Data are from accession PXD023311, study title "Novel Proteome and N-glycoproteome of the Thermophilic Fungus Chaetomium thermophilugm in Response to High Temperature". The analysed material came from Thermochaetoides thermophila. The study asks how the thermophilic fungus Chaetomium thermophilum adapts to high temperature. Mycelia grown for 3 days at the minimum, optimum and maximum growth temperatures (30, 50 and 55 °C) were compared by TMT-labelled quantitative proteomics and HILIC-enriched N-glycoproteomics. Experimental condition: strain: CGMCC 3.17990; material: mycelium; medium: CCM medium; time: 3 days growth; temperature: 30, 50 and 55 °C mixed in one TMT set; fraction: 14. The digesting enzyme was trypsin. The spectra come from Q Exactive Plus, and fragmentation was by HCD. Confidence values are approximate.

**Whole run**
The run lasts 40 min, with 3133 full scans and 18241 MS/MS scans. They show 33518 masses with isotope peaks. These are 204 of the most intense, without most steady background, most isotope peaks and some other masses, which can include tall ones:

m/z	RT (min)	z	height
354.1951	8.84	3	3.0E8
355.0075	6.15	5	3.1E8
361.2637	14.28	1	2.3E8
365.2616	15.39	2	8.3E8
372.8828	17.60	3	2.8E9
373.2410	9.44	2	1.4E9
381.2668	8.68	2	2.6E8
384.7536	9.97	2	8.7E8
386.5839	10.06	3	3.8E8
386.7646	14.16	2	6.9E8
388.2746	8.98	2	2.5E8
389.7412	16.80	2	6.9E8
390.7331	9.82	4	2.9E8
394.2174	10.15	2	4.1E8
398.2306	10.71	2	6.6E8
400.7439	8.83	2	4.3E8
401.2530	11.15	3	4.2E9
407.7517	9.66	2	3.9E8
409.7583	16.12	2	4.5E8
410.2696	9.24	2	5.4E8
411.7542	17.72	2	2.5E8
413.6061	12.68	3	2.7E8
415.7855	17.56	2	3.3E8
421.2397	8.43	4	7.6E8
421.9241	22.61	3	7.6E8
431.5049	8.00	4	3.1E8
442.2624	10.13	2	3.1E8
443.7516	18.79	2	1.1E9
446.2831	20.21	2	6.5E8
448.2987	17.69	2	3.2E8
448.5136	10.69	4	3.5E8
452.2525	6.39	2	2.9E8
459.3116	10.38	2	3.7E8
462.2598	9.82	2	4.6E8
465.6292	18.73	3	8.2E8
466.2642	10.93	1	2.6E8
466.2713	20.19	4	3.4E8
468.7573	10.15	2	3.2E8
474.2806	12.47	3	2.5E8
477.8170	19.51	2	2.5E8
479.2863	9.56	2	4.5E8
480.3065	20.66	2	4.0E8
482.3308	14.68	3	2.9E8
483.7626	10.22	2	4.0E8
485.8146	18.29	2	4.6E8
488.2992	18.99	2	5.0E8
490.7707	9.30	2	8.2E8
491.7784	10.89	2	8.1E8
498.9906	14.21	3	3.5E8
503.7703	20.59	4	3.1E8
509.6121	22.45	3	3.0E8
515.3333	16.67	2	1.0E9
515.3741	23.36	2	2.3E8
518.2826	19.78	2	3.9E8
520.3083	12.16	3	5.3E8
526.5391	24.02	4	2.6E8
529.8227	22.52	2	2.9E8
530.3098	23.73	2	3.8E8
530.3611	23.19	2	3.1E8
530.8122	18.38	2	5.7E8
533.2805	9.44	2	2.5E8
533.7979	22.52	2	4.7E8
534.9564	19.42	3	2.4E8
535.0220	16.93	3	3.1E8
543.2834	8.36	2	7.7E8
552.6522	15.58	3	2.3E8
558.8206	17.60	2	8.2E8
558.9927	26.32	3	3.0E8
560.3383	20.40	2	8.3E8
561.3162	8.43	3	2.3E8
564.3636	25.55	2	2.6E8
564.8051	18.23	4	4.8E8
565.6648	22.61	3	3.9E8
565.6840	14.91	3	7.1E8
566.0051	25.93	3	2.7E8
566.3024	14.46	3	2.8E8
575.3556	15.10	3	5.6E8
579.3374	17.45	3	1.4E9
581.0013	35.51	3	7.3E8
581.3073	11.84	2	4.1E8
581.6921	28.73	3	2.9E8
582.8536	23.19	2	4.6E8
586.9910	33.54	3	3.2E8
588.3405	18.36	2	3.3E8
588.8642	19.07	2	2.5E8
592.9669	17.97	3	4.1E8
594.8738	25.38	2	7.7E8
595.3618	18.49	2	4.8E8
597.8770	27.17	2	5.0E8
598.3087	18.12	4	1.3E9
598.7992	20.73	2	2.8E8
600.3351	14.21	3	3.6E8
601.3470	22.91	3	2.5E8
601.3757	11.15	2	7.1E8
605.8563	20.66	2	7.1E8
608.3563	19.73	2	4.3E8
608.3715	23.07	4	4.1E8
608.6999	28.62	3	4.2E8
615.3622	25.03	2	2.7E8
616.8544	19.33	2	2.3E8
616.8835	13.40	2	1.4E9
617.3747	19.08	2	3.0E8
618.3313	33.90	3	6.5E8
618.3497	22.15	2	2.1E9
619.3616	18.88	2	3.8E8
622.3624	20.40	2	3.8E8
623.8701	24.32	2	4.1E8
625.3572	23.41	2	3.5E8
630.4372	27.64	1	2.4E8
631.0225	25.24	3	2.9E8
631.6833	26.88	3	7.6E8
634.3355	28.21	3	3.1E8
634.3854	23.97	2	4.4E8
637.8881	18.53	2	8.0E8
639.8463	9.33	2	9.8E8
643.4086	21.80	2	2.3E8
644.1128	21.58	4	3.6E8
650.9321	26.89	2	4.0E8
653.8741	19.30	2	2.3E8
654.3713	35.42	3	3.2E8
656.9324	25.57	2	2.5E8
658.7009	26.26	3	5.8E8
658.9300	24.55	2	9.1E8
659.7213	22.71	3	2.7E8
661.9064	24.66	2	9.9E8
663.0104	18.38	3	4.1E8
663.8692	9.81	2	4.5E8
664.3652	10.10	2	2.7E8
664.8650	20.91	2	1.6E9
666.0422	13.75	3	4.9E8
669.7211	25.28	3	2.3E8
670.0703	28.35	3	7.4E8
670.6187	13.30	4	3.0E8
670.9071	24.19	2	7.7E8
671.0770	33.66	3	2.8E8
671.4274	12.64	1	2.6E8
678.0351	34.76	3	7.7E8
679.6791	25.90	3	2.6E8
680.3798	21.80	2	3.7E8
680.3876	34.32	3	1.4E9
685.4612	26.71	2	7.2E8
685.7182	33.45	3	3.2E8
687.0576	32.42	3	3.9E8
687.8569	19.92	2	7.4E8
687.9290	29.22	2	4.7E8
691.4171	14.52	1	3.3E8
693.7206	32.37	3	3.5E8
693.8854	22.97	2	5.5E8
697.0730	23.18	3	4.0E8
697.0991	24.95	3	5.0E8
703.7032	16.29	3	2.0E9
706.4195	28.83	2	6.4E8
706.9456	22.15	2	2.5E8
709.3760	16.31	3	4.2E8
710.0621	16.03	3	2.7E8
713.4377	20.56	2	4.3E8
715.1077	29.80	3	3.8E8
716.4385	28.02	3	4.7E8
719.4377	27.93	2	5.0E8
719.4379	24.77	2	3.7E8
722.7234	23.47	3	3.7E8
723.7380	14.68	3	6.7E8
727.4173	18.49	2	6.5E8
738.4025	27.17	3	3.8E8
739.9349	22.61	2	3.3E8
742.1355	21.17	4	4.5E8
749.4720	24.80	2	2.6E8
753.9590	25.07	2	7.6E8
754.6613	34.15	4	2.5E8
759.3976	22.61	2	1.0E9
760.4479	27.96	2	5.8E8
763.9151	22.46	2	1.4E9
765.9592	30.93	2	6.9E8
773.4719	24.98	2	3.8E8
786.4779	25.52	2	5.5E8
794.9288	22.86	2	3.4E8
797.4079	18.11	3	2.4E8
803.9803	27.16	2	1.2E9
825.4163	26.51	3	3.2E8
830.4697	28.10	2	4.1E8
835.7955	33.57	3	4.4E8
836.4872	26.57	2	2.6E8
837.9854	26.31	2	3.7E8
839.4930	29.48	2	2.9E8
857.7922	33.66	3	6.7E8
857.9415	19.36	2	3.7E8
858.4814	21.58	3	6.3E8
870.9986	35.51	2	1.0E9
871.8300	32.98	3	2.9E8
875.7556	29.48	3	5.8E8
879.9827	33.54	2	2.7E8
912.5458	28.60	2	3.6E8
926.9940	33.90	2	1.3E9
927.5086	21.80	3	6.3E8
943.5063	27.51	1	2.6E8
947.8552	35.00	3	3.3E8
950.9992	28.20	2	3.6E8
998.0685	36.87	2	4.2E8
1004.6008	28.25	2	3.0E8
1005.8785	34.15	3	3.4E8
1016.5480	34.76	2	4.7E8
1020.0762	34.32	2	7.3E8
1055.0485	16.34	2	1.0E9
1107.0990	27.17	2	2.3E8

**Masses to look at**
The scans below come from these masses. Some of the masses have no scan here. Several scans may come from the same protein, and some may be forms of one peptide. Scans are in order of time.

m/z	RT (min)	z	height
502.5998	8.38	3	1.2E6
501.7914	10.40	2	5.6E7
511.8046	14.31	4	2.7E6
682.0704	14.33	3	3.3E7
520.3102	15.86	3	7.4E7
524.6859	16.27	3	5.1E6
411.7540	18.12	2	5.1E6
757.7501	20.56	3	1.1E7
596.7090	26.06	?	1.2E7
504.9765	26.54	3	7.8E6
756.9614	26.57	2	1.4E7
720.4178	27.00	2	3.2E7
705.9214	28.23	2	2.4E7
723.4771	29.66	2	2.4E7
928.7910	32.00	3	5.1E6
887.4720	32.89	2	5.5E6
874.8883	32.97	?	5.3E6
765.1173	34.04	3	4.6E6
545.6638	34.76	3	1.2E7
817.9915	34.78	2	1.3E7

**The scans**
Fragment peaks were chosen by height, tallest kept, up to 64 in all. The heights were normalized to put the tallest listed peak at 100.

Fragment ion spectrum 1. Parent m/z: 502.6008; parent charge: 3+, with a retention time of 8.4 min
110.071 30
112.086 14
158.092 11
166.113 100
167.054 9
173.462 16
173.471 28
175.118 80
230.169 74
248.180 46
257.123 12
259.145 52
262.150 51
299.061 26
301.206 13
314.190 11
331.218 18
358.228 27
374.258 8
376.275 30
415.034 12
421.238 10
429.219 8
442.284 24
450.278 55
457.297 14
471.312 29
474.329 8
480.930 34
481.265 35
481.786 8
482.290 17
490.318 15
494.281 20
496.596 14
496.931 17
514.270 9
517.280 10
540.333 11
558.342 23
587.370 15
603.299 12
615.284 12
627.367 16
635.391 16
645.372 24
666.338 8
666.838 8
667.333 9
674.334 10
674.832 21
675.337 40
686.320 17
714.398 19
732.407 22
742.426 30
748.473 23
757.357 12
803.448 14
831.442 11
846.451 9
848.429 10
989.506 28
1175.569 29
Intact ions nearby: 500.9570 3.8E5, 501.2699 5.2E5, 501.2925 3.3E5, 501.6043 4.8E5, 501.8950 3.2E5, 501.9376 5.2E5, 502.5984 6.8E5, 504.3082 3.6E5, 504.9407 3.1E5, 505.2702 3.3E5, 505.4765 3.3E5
Peak annotations:
ion	m/z
y1 +R	175.118
y2 +R	331.218
y2²⁺	166.113
y4 +AD	517.280
y4²⁺	259.145
y12²⁺	603.299
b1 +(tmt)-A	301.206
b2 +G	358.228
b3 +L	471.312
b4 +S	558.342
b5 +S	645.372
b6 +S	732.407
b7 +A	803.448
b9 +AD	989.506
b11 +AD	1175.569
b12²⁺ +R	666.338
y1-NH3	158.092
y2-NH3	314.190
y3-NH3	429.219
y5-NH3	615.284
y6-NH3	686.320
y7-NH3	757.357
b4-H2O	540.333
b5-H2O	627.367
b6-H2O	714.398
precursor-H2O³⁺	496.596
imm R-NH3	112.086
tag ion	230.169
precursor-H2O³⁺ iso1	496.931
b12²⁺ iso1	666.838
Peptide call: (tmt)-AGLSSSAADADRR (very high)

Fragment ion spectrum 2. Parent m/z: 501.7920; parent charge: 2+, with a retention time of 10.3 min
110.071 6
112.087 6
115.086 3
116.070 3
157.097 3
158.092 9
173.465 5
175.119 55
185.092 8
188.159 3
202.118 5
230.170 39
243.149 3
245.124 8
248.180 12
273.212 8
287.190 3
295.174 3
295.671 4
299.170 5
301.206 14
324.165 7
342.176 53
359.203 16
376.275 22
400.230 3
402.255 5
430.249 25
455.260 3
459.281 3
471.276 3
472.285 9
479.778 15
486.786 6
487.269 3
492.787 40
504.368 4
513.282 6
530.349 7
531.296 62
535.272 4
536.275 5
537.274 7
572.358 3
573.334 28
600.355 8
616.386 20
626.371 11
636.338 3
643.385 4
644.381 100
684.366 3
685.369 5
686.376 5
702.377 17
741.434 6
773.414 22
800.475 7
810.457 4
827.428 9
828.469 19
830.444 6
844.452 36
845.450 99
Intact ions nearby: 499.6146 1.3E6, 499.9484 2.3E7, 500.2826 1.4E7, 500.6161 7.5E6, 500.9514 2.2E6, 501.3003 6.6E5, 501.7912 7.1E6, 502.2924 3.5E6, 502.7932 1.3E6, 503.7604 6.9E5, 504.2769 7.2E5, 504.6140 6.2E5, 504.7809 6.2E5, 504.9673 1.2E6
Peak annotations:
ion	m/z
y1 +R	175.119
y3 +PS	359.203
y4 +L	472.285
y5 +T	573.334
y6 +E	702.377
b1 +(tmt)-A	301.206
b2 +E	430.249
b3 +T	531.296
b4 +L	644.381
b5 +P	741.434
b6 +S	828.469
y1-NH3	158.092
y2-NH3	245.124
y3-NH3	342.176
y4-NH3	455.260
y6-H2O	684.366
b3-H2O	513.282
b4-H2O	626.371
b6-H2O	810.457
a1	273.212
a2	402.255
a4	616.386
a6	800.475
precursor-H2O²⁺	492.787
int(PS-CO)	157.097
int(PS)	185.092
imm R-NH3	112.087
tag ion	230.170
Peptide call: (tmt)-AETLPSR (very high)

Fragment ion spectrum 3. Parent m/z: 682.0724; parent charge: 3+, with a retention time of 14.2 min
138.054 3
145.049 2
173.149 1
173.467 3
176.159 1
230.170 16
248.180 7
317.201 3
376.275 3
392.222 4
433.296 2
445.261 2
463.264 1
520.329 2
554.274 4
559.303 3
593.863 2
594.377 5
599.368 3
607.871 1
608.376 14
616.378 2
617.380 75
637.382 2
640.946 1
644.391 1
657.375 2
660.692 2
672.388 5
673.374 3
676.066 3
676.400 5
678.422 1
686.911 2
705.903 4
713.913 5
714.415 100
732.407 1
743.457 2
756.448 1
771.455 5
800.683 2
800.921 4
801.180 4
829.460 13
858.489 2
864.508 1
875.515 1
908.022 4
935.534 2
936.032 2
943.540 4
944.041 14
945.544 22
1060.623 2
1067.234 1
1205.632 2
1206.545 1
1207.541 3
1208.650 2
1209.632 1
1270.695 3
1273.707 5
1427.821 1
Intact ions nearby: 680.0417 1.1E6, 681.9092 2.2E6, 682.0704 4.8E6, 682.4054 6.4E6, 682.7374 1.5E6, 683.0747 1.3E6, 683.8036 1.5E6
Peak annotations:
ion	m/z
y1 +K(tmt)	376.275
y2 +G	433.296
y3 +S	520.329
y4 +P	617.380
y5 +D	732.407
y6 +P	829.460
y7²⁺ +K(tmt)	593.863
y8²⁺ +S	637.382
y9²⁺ +V	686.911
y10²⁺ +L	743.457
y12²⁺ +QN	864.508
b1 +(tmt)-S	317.201
b2 +Q	445.261
b3 +N	559.303
b4 +L	672.388
b5 +V	771.455
b6 +S	858.489
b7²⁺ +K(tmt)	608.376
b9 +PD	1427.821
b9²⁺	714.415
y4-H2O	599.368
b9-NH3²⁺	705.903
a4	644.391
precursor-H2O³⁺	676.066
precursor-NH3³⁺	676.400
int(SK(tmt)PD)	657.375
tag ion	230.170
Peptide call: (tmt)-SQNLVSK(tmt)PDPSGK(tmt) (very high)

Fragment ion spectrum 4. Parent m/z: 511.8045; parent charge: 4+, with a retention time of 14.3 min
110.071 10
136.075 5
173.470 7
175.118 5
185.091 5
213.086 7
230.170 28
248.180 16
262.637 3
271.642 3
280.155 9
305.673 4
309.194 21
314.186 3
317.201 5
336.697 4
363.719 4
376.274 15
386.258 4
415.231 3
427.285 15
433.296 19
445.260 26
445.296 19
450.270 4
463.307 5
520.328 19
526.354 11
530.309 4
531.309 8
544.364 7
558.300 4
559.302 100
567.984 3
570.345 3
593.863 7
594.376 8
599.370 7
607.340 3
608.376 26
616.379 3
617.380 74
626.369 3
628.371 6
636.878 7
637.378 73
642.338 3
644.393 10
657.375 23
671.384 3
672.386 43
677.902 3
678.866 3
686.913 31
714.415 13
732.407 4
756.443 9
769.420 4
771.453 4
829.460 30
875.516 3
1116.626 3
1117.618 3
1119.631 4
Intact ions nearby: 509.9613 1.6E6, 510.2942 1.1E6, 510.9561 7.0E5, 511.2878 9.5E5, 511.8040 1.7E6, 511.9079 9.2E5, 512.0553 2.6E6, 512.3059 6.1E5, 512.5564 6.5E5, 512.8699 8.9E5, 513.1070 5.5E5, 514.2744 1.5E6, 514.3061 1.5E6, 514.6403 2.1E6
Same neutral mass as scan 3, in a different charge state and at about the same time. The peaks in common include that scan's y2, y3, y4, y5, y6, y7²⁺, y8²⁺ and y9²⁺.
Peak annotations:
ion	m/z
y1 +K(tmt)	376.274
y2 +G	433.296
y3 +S	520.328
y4 +P	617.380
y4²⁺	309.194
y5 +D	732.407
y6 +P	829.460
y6²⁺	415.231
y7²⁺ +K(tmt)	593.863
y8²⁺ +S	637.378
y9²⁺ +V	686.913
b1 +(tmt)-S	317.201
b2 +Q	445.260
b3 +N	559.302
b4 +L	672.386
b5 +V	771.453
b7²⁺ +SK(tmt)	608.376
b9²⁺ +PD	714.415
y4-H2O	599.370
y8-H2O²⁺	628.371
y9-H2O²⁺	677.902
a3	531.309
a4	644.393
int(PS)	185.091
int(PD)	213.086
int(SK(tmt)-H2O)	427.285
int(SK(tmt))	445.296
int(VSK(tmt)-H2O)	526.354
int(VSK(tmt))	544.364
int(K(tmt)PD)	570.345
int(SK(tmt)PD)	657.375
tag ion	230.170
Peptide call: (tmt)-SQNLVSK(tmt)PDPSGK(tmt) (very high)

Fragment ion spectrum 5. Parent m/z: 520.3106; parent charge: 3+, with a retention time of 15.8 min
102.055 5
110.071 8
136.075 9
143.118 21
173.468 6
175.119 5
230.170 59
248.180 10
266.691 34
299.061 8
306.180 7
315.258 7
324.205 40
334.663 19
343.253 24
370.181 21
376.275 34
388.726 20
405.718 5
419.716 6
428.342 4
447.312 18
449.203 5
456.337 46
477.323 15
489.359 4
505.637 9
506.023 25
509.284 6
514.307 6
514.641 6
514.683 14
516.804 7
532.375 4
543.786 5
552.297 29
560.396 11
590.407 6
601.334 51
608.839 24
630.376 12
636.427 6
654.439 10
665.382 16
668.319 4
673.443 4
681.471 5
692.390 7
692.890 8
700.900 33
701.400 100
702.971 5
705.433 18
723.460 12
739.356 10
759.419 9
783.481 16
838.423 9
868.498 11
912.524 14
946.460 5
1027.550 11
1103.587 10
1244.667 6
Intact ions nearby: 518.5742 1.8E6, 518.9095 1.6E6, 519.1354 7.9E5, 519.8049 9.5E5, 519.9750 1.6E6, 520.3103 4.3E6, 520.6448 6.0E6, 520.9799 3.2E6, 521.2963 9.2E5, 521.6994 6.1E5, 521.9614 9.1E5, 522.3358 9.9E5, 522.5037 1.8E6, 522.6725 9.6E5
Peak annotations:
ion	m/z
y1 +K(tmt)	376.275
y2 +R	532.375
y2²⁺	266.691
y3²⁺ +D	324.205
y4²⁺ +E	388.726
y7 +PTE	1103.587
y7²⁺	552.297
y8²⁺ +L	608.839
b1 +(tmt)-L	343.253
b2 +L	456.337
b4 +PT	654.439
b5 +E	783.481
b6 +E	912.524
b7 +D	1027.550
y3-NH3	630.376
y4-NH3	759.419
y7-NH3²⁺	543.786
b4-H2O	636.427
a1	315.258
a2	428.342
precursor-H2O³⁺	514.307
imm E	102.055
tag ion	230.170
precursor-H2O³⁺ iso1	514.641
Peptide call: (tmt)-LLPTEEDRK(tmt) (very high)

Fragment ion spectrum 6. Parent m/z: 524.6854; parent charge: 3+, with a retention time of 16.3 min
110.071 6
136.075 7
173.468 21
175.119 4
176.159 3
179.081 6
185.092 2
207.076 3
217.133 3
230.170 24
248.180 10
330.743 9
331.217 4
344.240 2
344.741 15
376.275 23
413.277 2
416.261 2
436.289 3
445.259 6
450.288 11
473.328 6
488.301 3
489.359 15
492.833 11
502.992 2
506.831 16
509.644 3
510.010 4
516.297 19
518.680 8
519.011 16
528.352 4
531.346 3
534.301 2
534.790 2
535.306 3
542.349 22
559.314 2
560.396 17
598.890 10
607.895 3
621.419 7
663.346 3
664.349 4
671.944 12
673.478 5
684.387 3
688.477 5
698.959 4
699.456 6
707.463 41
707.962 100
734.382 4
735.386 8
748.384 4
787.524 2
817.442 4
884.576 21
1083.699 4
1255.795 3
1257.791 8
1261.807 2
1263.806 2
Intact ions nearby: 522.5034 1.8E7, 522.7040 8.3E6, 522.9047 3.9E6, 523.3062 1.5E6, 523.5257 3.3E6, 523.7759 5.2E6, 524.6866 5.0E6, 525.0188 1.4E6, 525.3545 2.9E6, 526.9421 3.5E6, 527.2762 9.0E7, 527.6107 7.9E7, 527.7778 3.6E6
Peak annotations:
ion	m/z
y1 +K(tmt)	376.275
y2 +I	489.359
y3 +A	560.396
y4 +L	673.478
y5 +N	787.524
y6 +P	884.576
y7²⁺ +K(tmt)	621.419
b1 +(tmt)-T	331.217
b2 +K(tmt)	688.477
b2²⁺	344.741
b4²⁺ +PN	450.288
b5²⁺ +L	506.831
b6 +A	1083.699
b6²⁺	542.349
b7²⁺ +I	598.890
precursor-H2O³⁺	518.680
precursor-NH3³⁺	519.011
tag ion	230.170
Peptide call: (tmt)-TK(tmt)PNLAIK(tmt) (very high)

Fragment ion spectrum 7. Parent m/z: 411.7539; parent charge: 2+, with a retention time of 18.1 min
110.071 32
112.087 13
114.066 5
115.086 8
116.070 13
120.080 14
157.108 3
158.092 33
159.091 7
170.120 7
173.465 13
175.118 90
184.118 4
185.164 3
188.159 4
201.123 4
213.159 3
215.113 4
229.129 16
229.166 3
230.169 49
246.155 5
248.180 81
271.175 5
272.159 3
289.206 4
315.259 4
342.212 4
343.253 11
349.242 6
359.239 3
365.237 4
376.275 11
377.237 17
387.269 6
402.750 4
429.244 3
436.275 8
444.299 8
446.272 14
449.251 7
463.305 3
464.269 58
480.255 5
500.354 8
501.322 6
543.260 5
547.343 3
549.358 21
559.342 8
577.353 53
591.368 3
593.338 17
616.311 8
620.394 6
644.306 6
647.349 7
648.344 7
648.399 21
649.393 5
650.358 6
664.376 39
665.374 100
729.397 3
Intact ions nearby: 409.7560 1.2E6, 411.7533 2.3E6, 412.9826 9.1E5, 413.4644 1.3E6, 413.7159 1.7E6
Peak annotations: no assignments
Peptide call: unassigned

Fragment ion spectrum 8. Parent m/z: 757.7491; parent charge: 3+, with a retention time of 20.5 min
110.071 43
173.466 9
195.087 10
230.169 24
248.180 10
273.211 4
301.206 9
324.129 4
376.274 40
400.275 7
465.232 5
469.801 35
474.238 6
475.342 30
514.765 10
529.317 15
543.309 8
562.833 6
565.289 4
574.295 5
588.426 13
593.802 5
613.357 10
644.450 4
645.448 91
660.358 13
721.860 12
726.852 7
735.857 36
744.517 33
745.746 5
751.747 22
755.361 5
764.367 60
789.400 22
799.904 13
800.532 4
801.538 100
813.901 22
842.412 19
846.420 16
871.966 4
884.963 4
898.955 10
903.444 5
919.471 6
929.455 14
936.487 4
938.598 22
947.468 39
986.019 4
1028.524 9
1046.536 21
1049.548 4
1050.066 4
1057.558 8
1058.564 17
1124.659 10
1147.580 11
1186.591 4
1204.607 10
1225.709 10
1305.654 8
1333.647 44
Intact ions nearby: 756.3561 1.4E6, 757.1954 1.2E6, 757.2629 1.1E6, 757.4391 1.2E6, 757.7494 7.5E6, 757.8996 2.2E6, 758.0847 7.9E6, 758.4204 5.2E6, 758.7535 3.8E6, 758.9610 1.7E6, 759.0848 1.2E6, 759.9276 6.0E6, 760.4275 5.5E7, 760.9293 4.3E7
Peak annotations:
ion	m/z
y1 +K(tmt)	376.274
y2 +V	475.342
y3 +L	588.426
y4 +G	645.448
y5 +V	744.517
y6 +G	801.538
y7 +H	938.598
y7²⁺	469.801
y9 +GE	1124.659
y9²⁺	562.833
y10 +T	1225.709
y10²⁺	613.357
y15²⁺	871.966
y16²⁺ +E	936.487
y17²⁺ +V	986.019
b1 +(tmt)-A	301.206
b2 +V	400.275
b3 +E	529.317
b4 +M	660.358
b5 +E	789.400
b6 +G	846.420
b7 +T	947.468
b8 +V	1046.536
b9 +T	1147.580
b10 +G	1204.607
b11 +E	1333.647
b12²⁺ +H	735.857
b13²⁺ +G	764.367
b14²⁺ +V	813.901
b15²⁺ +G	842.412
b16²⁺ +L	898.955
b7-H2O	929.455
b8-H2O	1028.524
b10-H2O	1186.591
b12-H2O²⁺	726.852
b13-H2O²⁺	755.361
a1	273.211
a7	919.471
a11	1305.654
precursor-H2O³⁺	751.747
int(HG)	195.087
int(GEH)	324.129
imm H	110.071
tag ion	230.169
Peptide call: (tmt)-AVEMEGTVTGEHGVGLVK(tmt) (very high)

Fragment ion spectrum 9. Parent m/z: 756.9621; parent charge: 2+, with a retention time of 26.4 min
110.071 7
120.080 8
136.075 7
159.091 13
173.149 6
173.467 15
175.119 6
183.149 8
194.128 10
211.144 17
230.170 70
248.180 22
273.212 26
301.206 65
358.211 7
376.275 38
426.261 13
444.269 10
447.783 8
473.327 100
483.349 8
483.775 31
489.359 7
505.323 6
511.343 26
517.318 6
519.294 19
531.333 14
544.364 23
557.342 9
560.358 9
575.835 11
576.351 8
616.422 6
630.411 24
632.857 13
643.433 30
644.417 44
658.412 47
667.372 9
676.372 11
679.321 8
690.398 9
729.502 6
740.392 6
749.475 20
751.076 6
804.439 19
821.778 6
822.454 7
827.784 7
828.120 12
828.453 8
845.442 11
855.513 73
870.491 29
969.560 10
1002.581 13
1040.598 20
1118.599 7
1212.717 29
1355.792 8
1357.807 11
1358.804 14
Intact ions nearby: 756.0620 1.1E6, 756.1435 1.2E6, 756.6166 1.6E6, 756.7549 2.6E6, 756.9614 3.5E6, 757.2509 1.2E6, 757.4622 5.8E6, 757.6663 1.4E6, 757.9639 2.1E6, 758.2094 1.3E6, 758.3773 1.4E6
Peak annotations:
ion	m/z
y1 +K(tmt)	376.275
y2 +P	473.327
y3 +A	544.364
y4 +V	643.433
y6 +PD	855.513
y7 +F	1002.581
y9 +PL	1212.717
b1 +(tmt)-A	301.206
b3 +PL	511.343
b4 +F	658.412
b6 +PD	870.491
b7 +V	969.560
b8 +A	1040.598
a1	273.212
a3	483.349
int(PL-CO)	183.149
int(PL)	211.144
int(PLF)	358.211
imm F	120.080
tag ion	230.170
Peptide call: (tmt)-APLFPDVAPK(tmt) (very high)

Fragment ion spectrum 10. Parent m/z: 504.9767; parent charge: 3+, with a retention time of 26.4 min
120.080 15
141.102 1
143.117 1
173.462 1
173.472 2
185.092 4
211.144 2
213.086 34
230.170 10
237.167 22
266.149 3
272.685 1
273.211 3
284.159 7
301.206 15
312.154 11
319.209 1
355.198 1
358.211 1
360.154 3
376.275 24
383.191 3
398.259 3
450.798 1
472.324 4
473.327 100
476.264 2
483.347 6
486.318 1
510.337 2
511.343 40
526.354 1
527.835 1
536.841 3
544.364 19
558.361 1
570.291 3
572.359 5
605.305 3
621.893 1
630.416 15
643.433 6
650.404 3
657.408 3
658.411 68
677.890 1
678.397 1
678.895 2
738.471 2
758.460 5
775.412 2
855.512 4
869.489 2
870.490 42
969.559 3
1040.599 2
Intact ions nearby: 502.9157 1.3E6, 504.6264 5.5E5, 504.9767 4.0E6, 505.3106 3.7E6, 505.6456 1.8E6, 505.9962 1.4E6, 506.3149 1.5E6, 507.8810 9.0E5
Same neutral mass as scan 9, in a different charge state and at about the same time. Recurring here: scan 9's b6, b7, b8, y1, y2, y3, y4 and y6.
Peak annotations:
ion	m/z
y1 +K(tmt)	376.275
y2 +P	473.327
y2²⁺	237.167
y3 +A	544.364
y3²⁺	272.685
y4 +V	643.433
y5 +D	758.460
y6 +P	855.512
b1 +(tmt)-A	301.206
b2 +P	398.259
b3 +L	511.343
b4 +F	658.411
b6 +PD	870.490
b7 +V	969.559
b8 +A	1040.599
y3-H2O	526.354
a1	273.211
a3	483.347
a4	630.416
int(PD-CO)	185.092
int(PL)	211.144
int(PD)	213.086
int(PDV)	312.154
int(PLF)	358.211
int(FPD)	360.154
int(PDVA)	383.191
int(PLFPD)	570.291
imm F	120.080
tag ion	230.170
Peptide call: (tmt)-APLFPDVAPK(tmt) (very high)

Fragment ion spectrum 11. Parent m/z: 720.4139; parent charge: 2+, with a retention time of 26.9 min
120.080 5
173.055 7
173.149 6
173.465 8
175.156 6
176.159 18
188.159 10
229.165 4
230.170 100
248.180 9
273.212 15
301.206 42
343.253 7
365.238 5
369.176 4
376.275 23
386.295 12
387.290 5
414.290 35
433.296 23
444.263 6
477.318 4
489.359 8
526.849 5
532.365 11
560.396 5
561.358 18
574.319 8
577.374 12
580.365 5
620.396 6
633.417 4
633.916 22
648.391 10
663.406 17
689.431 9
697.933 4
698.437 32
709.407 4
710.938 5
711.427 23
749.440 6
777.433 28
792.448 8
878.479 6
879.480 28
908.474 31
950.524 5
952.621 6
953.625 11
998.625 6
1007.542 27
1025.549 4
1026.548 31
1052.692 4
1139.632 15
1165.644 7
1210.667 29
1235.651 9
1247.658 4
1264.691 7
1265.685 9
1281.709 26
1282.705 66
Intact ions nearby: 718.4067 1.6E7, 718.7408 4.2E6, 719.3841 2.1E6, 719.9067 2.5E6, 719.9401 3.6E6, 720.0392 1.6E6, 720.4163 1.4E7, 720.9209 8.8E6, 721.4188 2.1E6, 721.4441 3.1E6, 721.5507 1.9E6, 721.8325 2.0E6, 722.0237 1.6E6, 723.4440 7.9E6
Peak annotations:
ion	m/z
y1 +K(tmt)	376.275
y3 +GF	580.365
y4 +E	709.407
b1 +(tmt)-L	343.253
imm F	120.080
tag ion	230.170
Peptide call: (tmt)-LNSWEGFK(tmt) at M+1 (very low)

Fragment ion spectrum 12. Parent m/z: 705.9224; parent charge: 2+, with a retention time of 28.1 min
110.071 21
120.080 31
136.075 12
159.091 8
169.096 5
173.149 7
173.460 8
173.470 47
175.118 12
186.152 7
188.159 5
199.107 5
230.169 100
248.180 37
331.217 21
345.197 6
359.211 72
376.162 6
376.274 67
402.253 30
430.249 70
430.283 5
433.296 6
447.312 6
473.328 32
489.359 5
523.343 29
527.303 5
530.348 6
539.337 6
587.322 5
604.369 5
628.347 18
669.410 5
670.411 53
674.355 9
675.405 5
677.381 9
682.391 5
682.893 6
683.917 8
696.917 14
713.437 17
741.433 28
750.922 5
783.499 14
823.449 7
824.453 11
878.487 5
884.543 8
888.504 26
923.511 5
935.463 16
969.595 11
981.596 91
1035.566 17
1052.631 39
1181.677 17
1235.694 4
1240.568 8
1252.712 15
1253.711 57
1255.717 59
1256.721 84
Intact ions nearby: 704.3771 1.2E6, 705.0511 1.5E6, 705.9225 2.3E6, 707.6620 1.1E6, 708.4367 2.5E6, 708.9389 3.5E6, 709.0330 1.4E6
Peak annotations:
ion	m/z
y1 +K(tmt)	376.274
y2 +F	523.343
y3 +F	670.411
y4 +I	783.499
y5 +T	884.543
y6 +P	981.596
y7 +A	1052.631
b1 +(tmt)-E	359.211
b2 +A	430.249
b3 +P	527.303
b4 +T	628.347
b5 +I	741.433
b6 +F	888.504
b7 +F	1035.566
a1	331.217
a2	402.253
a5	713.437
precursor-H2O²⁺	696.917
int(AP)	169.096
int(PT)	199.107
imm F	120.080
tag ion	230.169
Peptide call: (tmt)-EAPTIFFK(tmt) (low); alternatively (tmt)-EAPTLFFK(tmt) (very low)
These differ only by I and L, which have the same mass.

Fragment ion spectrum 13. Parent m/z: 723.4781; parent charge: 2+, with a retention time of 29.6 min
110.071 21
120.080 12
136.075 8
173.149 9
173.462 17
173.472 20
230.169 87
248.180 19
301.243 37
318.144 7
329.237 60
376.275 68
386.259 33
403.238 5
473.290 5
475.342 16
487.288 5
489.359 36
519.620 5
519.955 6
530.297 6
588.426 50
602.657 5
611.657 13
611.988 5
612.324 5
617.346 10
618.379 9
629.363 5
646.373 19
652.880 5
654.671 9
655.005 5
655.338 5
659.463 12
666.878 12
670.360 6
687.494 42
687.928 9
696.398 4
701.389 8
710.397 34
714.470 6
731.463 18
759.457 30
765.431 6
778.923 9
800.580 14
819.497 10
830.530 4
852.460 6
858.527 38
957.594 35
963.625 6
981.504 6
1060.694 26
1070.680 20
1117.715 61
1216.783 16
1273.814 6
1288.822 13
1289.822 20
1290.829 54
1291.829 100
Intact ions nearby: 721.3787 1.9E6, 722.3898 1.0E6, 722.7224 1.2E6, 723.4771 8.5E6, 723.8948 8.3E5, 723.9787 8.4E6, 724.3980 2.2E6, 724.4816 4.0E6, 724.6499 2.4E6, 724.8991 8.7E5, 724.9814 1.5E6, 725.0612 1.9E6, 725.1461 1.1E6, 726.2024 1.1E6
Peak annotations:
ion	m/z
y1 +K(tmt)	376.275
y2 +L	489.359
y3 +V	588.426
y4 +V	687.494
y5 +I	800.580
y7 +PY	1060.694
y8 +G	1117.715
b1 +(tmt)-V	329.237
b2 +G	386.259
b4 +PY	646.373
b5 +I	759.457
b6 +V	858.527
b7 +V	957.594
b8 +L	1070.680
a1	301.243
a4	618.379
a5	731.463
a6	830.530
precursor-H2O²⁺	714.470
int(GPY)	318.144
imm Y	136.075
tag ion	230.169
Peptide call: (tmt)-VGPYIVVLK(tmt) (very high)

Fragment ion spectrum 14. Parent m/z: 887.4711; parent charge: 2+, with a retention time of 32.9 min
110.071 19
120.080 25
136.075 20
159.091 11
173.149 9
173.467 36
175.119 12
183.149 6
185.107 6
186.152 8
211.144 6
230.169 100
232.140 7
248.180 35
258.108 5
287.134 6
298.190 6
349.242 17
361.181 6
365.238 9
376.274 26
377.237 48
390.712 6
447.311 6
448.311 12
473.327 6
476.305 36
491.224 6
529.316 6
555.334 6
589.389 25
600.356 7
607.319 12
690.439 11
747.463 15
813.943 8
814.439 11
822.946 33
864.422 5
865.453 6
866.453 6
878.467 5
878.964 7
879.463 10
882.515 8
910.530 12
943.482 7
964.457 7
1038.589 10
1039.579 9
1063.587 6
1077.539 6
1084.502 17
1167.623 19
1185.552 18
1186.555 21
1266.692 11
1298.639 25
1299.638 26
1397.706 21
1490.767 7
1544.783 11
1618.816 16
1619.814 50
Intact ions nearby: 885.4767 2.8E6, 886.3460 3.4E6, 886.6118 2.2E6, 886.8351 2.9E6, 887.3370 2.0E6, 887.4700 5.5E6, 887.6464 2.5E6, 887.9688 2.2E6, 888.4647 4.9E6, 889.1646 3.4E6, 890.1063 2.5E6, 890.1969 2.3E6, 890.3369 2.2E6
Peak annotations:
ion	m/z
y3 +GRE	361.181
y5 +VF	607.319
y7 +QE	864.422
y9 +GY	1084.502
y10 +T	1185.552
y11 +L	1298.639
y12 +V	1397.706
b1 +(tmt)-F	377.237
b2 +V	476.305
b3 +L	589.389
b4 +T	690.439
b5 +G	747.463
b6 +Y	910.530
b7 +Q	1038.589
b8 +E	1167.623
b9 +V	1266.692
b12²⁺ +FGR	813.943
y2-NH3	287.134
y4-NH3	491.224
a1	349.242
a2	448.311
precursor-H2O²⁺	878.467
precursor-NH3²⁺	878.964
int(QE)	258.108
imm F	120.080
imm Y	136.075
tag ion	230.169
b12²⁺ iso1	814.439
precursor-NH3²⁺ iso1	879.463
y10 iso1	1186.555
y11 iso1	1299.638
Peptide call: (tmt)-FVLTGYQEVFGRE (very high)

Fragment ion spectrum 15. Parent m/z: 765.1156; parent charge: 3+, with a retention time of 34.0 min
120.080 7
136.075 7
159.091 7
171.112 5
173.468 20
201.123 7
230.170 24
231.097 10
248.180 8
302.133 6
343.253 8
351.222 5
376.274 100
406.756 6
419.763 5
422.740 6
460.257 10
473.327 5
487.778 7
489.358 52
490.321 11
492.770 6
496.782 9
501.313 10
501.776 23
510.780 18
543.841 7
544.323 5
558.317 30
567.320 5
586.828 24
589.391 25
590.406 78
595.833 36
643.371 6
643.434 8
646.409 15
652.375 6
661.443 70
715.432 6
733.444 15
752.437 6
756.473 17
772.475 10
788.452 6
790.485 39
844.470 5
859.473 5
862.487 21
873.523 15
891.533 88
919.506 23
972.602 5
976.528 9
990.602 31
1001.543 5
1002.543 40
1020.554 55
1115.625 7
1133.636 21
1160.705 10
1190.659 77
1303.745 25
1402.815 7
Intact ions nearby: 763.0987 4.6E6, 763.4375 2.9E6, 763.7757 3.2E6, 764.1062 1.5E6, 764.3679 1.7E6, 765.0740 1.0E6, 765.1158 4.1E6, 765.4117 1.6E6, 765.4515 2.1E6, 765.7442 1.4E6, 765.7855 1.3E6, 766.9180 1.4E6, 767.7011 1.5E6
Peak annotations:
ion	m/z
y1 +K(tmt)	376.274
y2 +L	489.358
y3 +T	590.406
y4 +A	661.443
y5 +E	790.485
y6 +T	891.533
y7 +V	990.602
y9 +GL	1160.705
b1 +(tmt)-L	343.253
b2 +F	490.321
b3 +V	589.391
b4 +G	646.409
b5 +S	733.444
b6 +E	862.487
b7 +G	919.506
b8 +T	1020.554
b9 +L	1133.636
b10 +G	1190.659
b11 +L	1303.745
b12 +V	1402.815
y4-H2O	643.434
y5-H2O	772.475
y6-H2O	873.523
b5-H2O	715.432
b6-H2O	844.470
b8-H2O	1002.543
b9-H2O	1115.625
int(LG)	171.112
int(VT)	201.123
int(TE)	231.097
int(TEA)	302.133
imm F	120.080
tag ion	230.170
Peptide call: (tmt)-LFVGSEGTLGLVTEATLK(tmt) (very high)

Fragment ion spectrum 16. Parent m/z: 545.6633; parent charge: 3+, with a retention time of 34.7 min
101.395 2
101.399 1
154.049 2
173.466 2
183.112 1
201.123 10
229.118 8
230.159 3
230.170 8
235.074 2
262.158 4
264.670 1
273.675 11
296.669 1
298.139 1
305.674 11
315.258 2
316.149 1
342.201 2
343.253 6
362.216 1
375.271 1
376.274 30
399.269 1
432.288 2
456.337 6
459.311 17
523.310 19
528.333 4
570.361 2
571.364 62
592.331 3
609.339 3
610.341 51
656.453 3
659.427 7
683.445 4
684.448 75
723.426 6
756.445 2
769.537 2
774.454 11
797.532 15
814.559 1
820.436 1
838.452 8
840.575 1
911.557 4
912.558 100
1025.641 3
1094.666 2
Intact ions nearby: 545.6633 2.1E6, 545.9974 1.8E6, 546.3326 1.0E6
Peak annotations:
ion	m/z
y1 +K(tmt)	376.274
y2 +M(ox)	523.310
y2²⁺	262.158
y3 +S	610.341
y3²⁺	305.674
y4 +I	723.426
y4²⁺	362.216
y5 +D	838.452
b1 +(tmt)-L	343.253
b2 +L	456.337
b3 +D	571.364
b4 +L	684.448
b5 +L	797.532
b6 +D	912.558
b7 +I	1025.641
y2-CH4SO	459.311
y2-CH4SO²⁺	230.159
y3-H2O	592.331
y3-CH4SO²⁺	273.675
y3-H2O²⁺	296.669
y4-CH4SO	659.427
y5-CH4SO	774.454
y5-H2O	820.436
b8-H2O	1094.666
a1	315.258
a4	656.453
a5	769.537
int(IS-H2O)	183.112
int(IS)	201.123
int(LD)	229.118
int(SM(ox))	235.074
int(DIS-H2O)	298.139
int(DIS)	316.149
int(LDL)	342.201
tag ion	230.170
Peptide call: (tmt)-LLDLLDISM(ox)K(tmt) (very high)

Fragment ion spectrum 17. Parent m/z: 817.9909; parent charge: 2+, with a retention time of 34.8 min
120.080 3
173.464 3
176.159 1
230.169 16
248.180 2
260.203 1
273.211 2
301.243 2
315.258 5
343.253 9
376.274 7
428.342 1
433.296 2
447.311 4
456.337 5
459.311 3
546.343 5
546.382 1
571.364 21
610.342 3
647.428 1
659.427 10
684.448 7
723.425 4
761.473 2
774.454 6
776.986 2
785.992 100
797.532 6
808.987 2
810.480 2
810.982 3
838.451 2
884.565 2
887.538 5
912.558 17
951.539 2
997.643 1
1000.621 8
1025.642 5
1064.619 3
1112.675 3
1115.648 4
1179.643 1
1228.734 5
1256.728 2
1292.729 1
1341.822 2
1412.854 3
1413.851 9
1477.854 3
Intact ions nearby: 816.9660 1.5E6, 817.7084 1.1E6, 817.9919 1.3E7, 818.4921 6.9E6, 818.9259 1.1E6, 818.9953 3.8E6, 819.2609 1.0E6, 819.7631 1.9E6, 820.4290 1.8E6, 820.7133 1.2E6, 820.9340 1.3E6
Same neutral mass as scan 16, in a different charge state and at about the same time. Shared peaks include that scan's b4, b5, b6, b7, y1, y3, y4 and y5.
Peak annotations:
ion	m/z
y1 +K(tmt)	376.274
y3 +SM(ox)	610.342
y4 +I	723.425
y5 +D	838.451
y6 +L	951.539
y7 +L	1064.619
y8 +D	1179.643
y9 +L	1292.729
b1 +(tmt)-L	343.253
b2 +L	456.337
b3 +D	571.364
b4 +L	684.448
b5 +L	797.532
b6 +D	912.558
b7 +I	1025.642
b8 +S	1112.675
y2-CH4SO	459.311
y3-CH4SO	546.343
y4-CH4SO	659.427
y5-CH4SO	774.454
y6-CH4SO	887.538
y7-CH4SO	1000.621
y8-CH4SO	1115.648
y9-CH4SO	1228.734
a1	315.258
a2	428.342
a6	884.565
a7	997.643
precursor-CH4SO²⁺	785.992
precursor-H2O²⁺	808.987
tag ion	230.169
Peptide call: (tmt)-LLDLLDISM(ox)K(tmt) (very high)

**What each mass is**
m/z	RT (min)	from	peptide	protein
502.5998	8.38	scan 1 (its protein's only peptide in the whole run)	(tmt)-AGLSSSAADADRR	Kinetochore protein NDC80 (G0S8W8) (rests on one peptide)
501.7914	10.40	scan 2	(tmt)-AETLPSR	Guanine nucleotide exchange factor synembryn-like protein (G0SCZ0)
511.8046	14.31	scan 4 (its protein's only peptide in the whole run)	(tmt)-SQNLVSK(tmt)PDPSGK(tmt)	Xylulose kinase (G0S4E8) (rests on one peptide)
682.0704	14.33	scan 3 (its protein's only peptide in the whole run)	(tmt)-SQNLVSK(tmt)PDPSGK(tmt)	Xylulose kinase (G0S4E8) (rests on one peptide)
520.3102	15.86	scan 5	(tmt)-LLPTEEDRK(tmt)	Guanine nucleotide exchange factor synembryn-like protein (G0SCZ0)
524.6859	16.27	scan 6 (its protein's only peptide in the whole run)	(tmt)-TK(tmt)PNLAIK(tmt)	Uncharacterized protein (G0S5Z4) (rests on one peptide)
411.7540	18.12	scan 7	unknown	-
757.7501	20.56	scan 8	(tmt)-AVEMEGTVTGEHGVGLVK(tmt)	D-lactate dehydrogenase (cytochrome) (G0SHU4)
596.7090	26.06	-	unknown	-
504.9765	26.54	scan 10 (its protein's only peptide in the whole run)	(tmt)-APLFPDVAPK(tmt)	UTR4 (rests on one peptide)
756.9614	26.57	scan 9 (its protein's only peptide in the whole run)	(tmt)-APLFPDVAPK(tmt)	UTR4 (rests on one peptide)
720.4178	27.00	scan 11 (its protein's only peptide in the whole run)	(tmt)-LNSWEGFK(tmt) at M+1 (only a guess)	CTHT_0020930_2, if the peptide is right (rests on one peptide)
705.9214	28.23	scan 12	(tmt)-EAPTIFFK(tmt) (I or L uncertain)	D-lactate dehydrogenase (cytochrome) (G0SHU4)
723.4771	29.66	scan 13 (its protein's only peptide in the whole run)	(tmt)-VGPYIVVLK(tmt)	Orotidine 5'-phosphate decarboxylase (G0RYJ1) (rests on one peptide)
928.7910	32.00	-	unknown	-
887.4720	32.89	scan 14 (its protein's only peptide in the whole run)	(tmt)-FVLTGYQEVFGRE	alcohol dehydrogenase (NADP(+)) (G0S8C3) (rests on one peptide)
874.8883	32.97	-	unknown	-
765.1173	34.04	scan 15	(tmt)-LFVGSEGTLGLVTEATLK(tmt)	D-lactate dehydrogenase (cytochrome) (G0SHU4)
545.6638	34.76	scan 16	(tmt)-LLDLLDISM(ox)K(tmt)	Guanine nucleotide exchange factor synembryn-like protein (G0SCZ0)
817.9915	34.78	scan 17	(tmt)-LLDLLDISM(ox)K(tmt)	Guanine nucleotide exchange factor synembryn-like protein (G0SCZ0)

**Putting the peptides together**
- Scans 2, 5, 16 and 17: 3 peptides of Guanine nucleotide exchange factor synembryn-like protein (CTHT_0058870, G0SCZ0, Chaetomium thermophilum). These scans cover residues 237-246, 301-309 and 315-321 of its 463 residues.
- Scans 8, 12 and 15: 3 peptides of D-lactate dehydrogenase (cytochrome) (CTHT_0073400, G0SHU4, Chaetomium thermophilum). These scans cover residues 335-352, 413-420 and 546-563 of its 611 residues.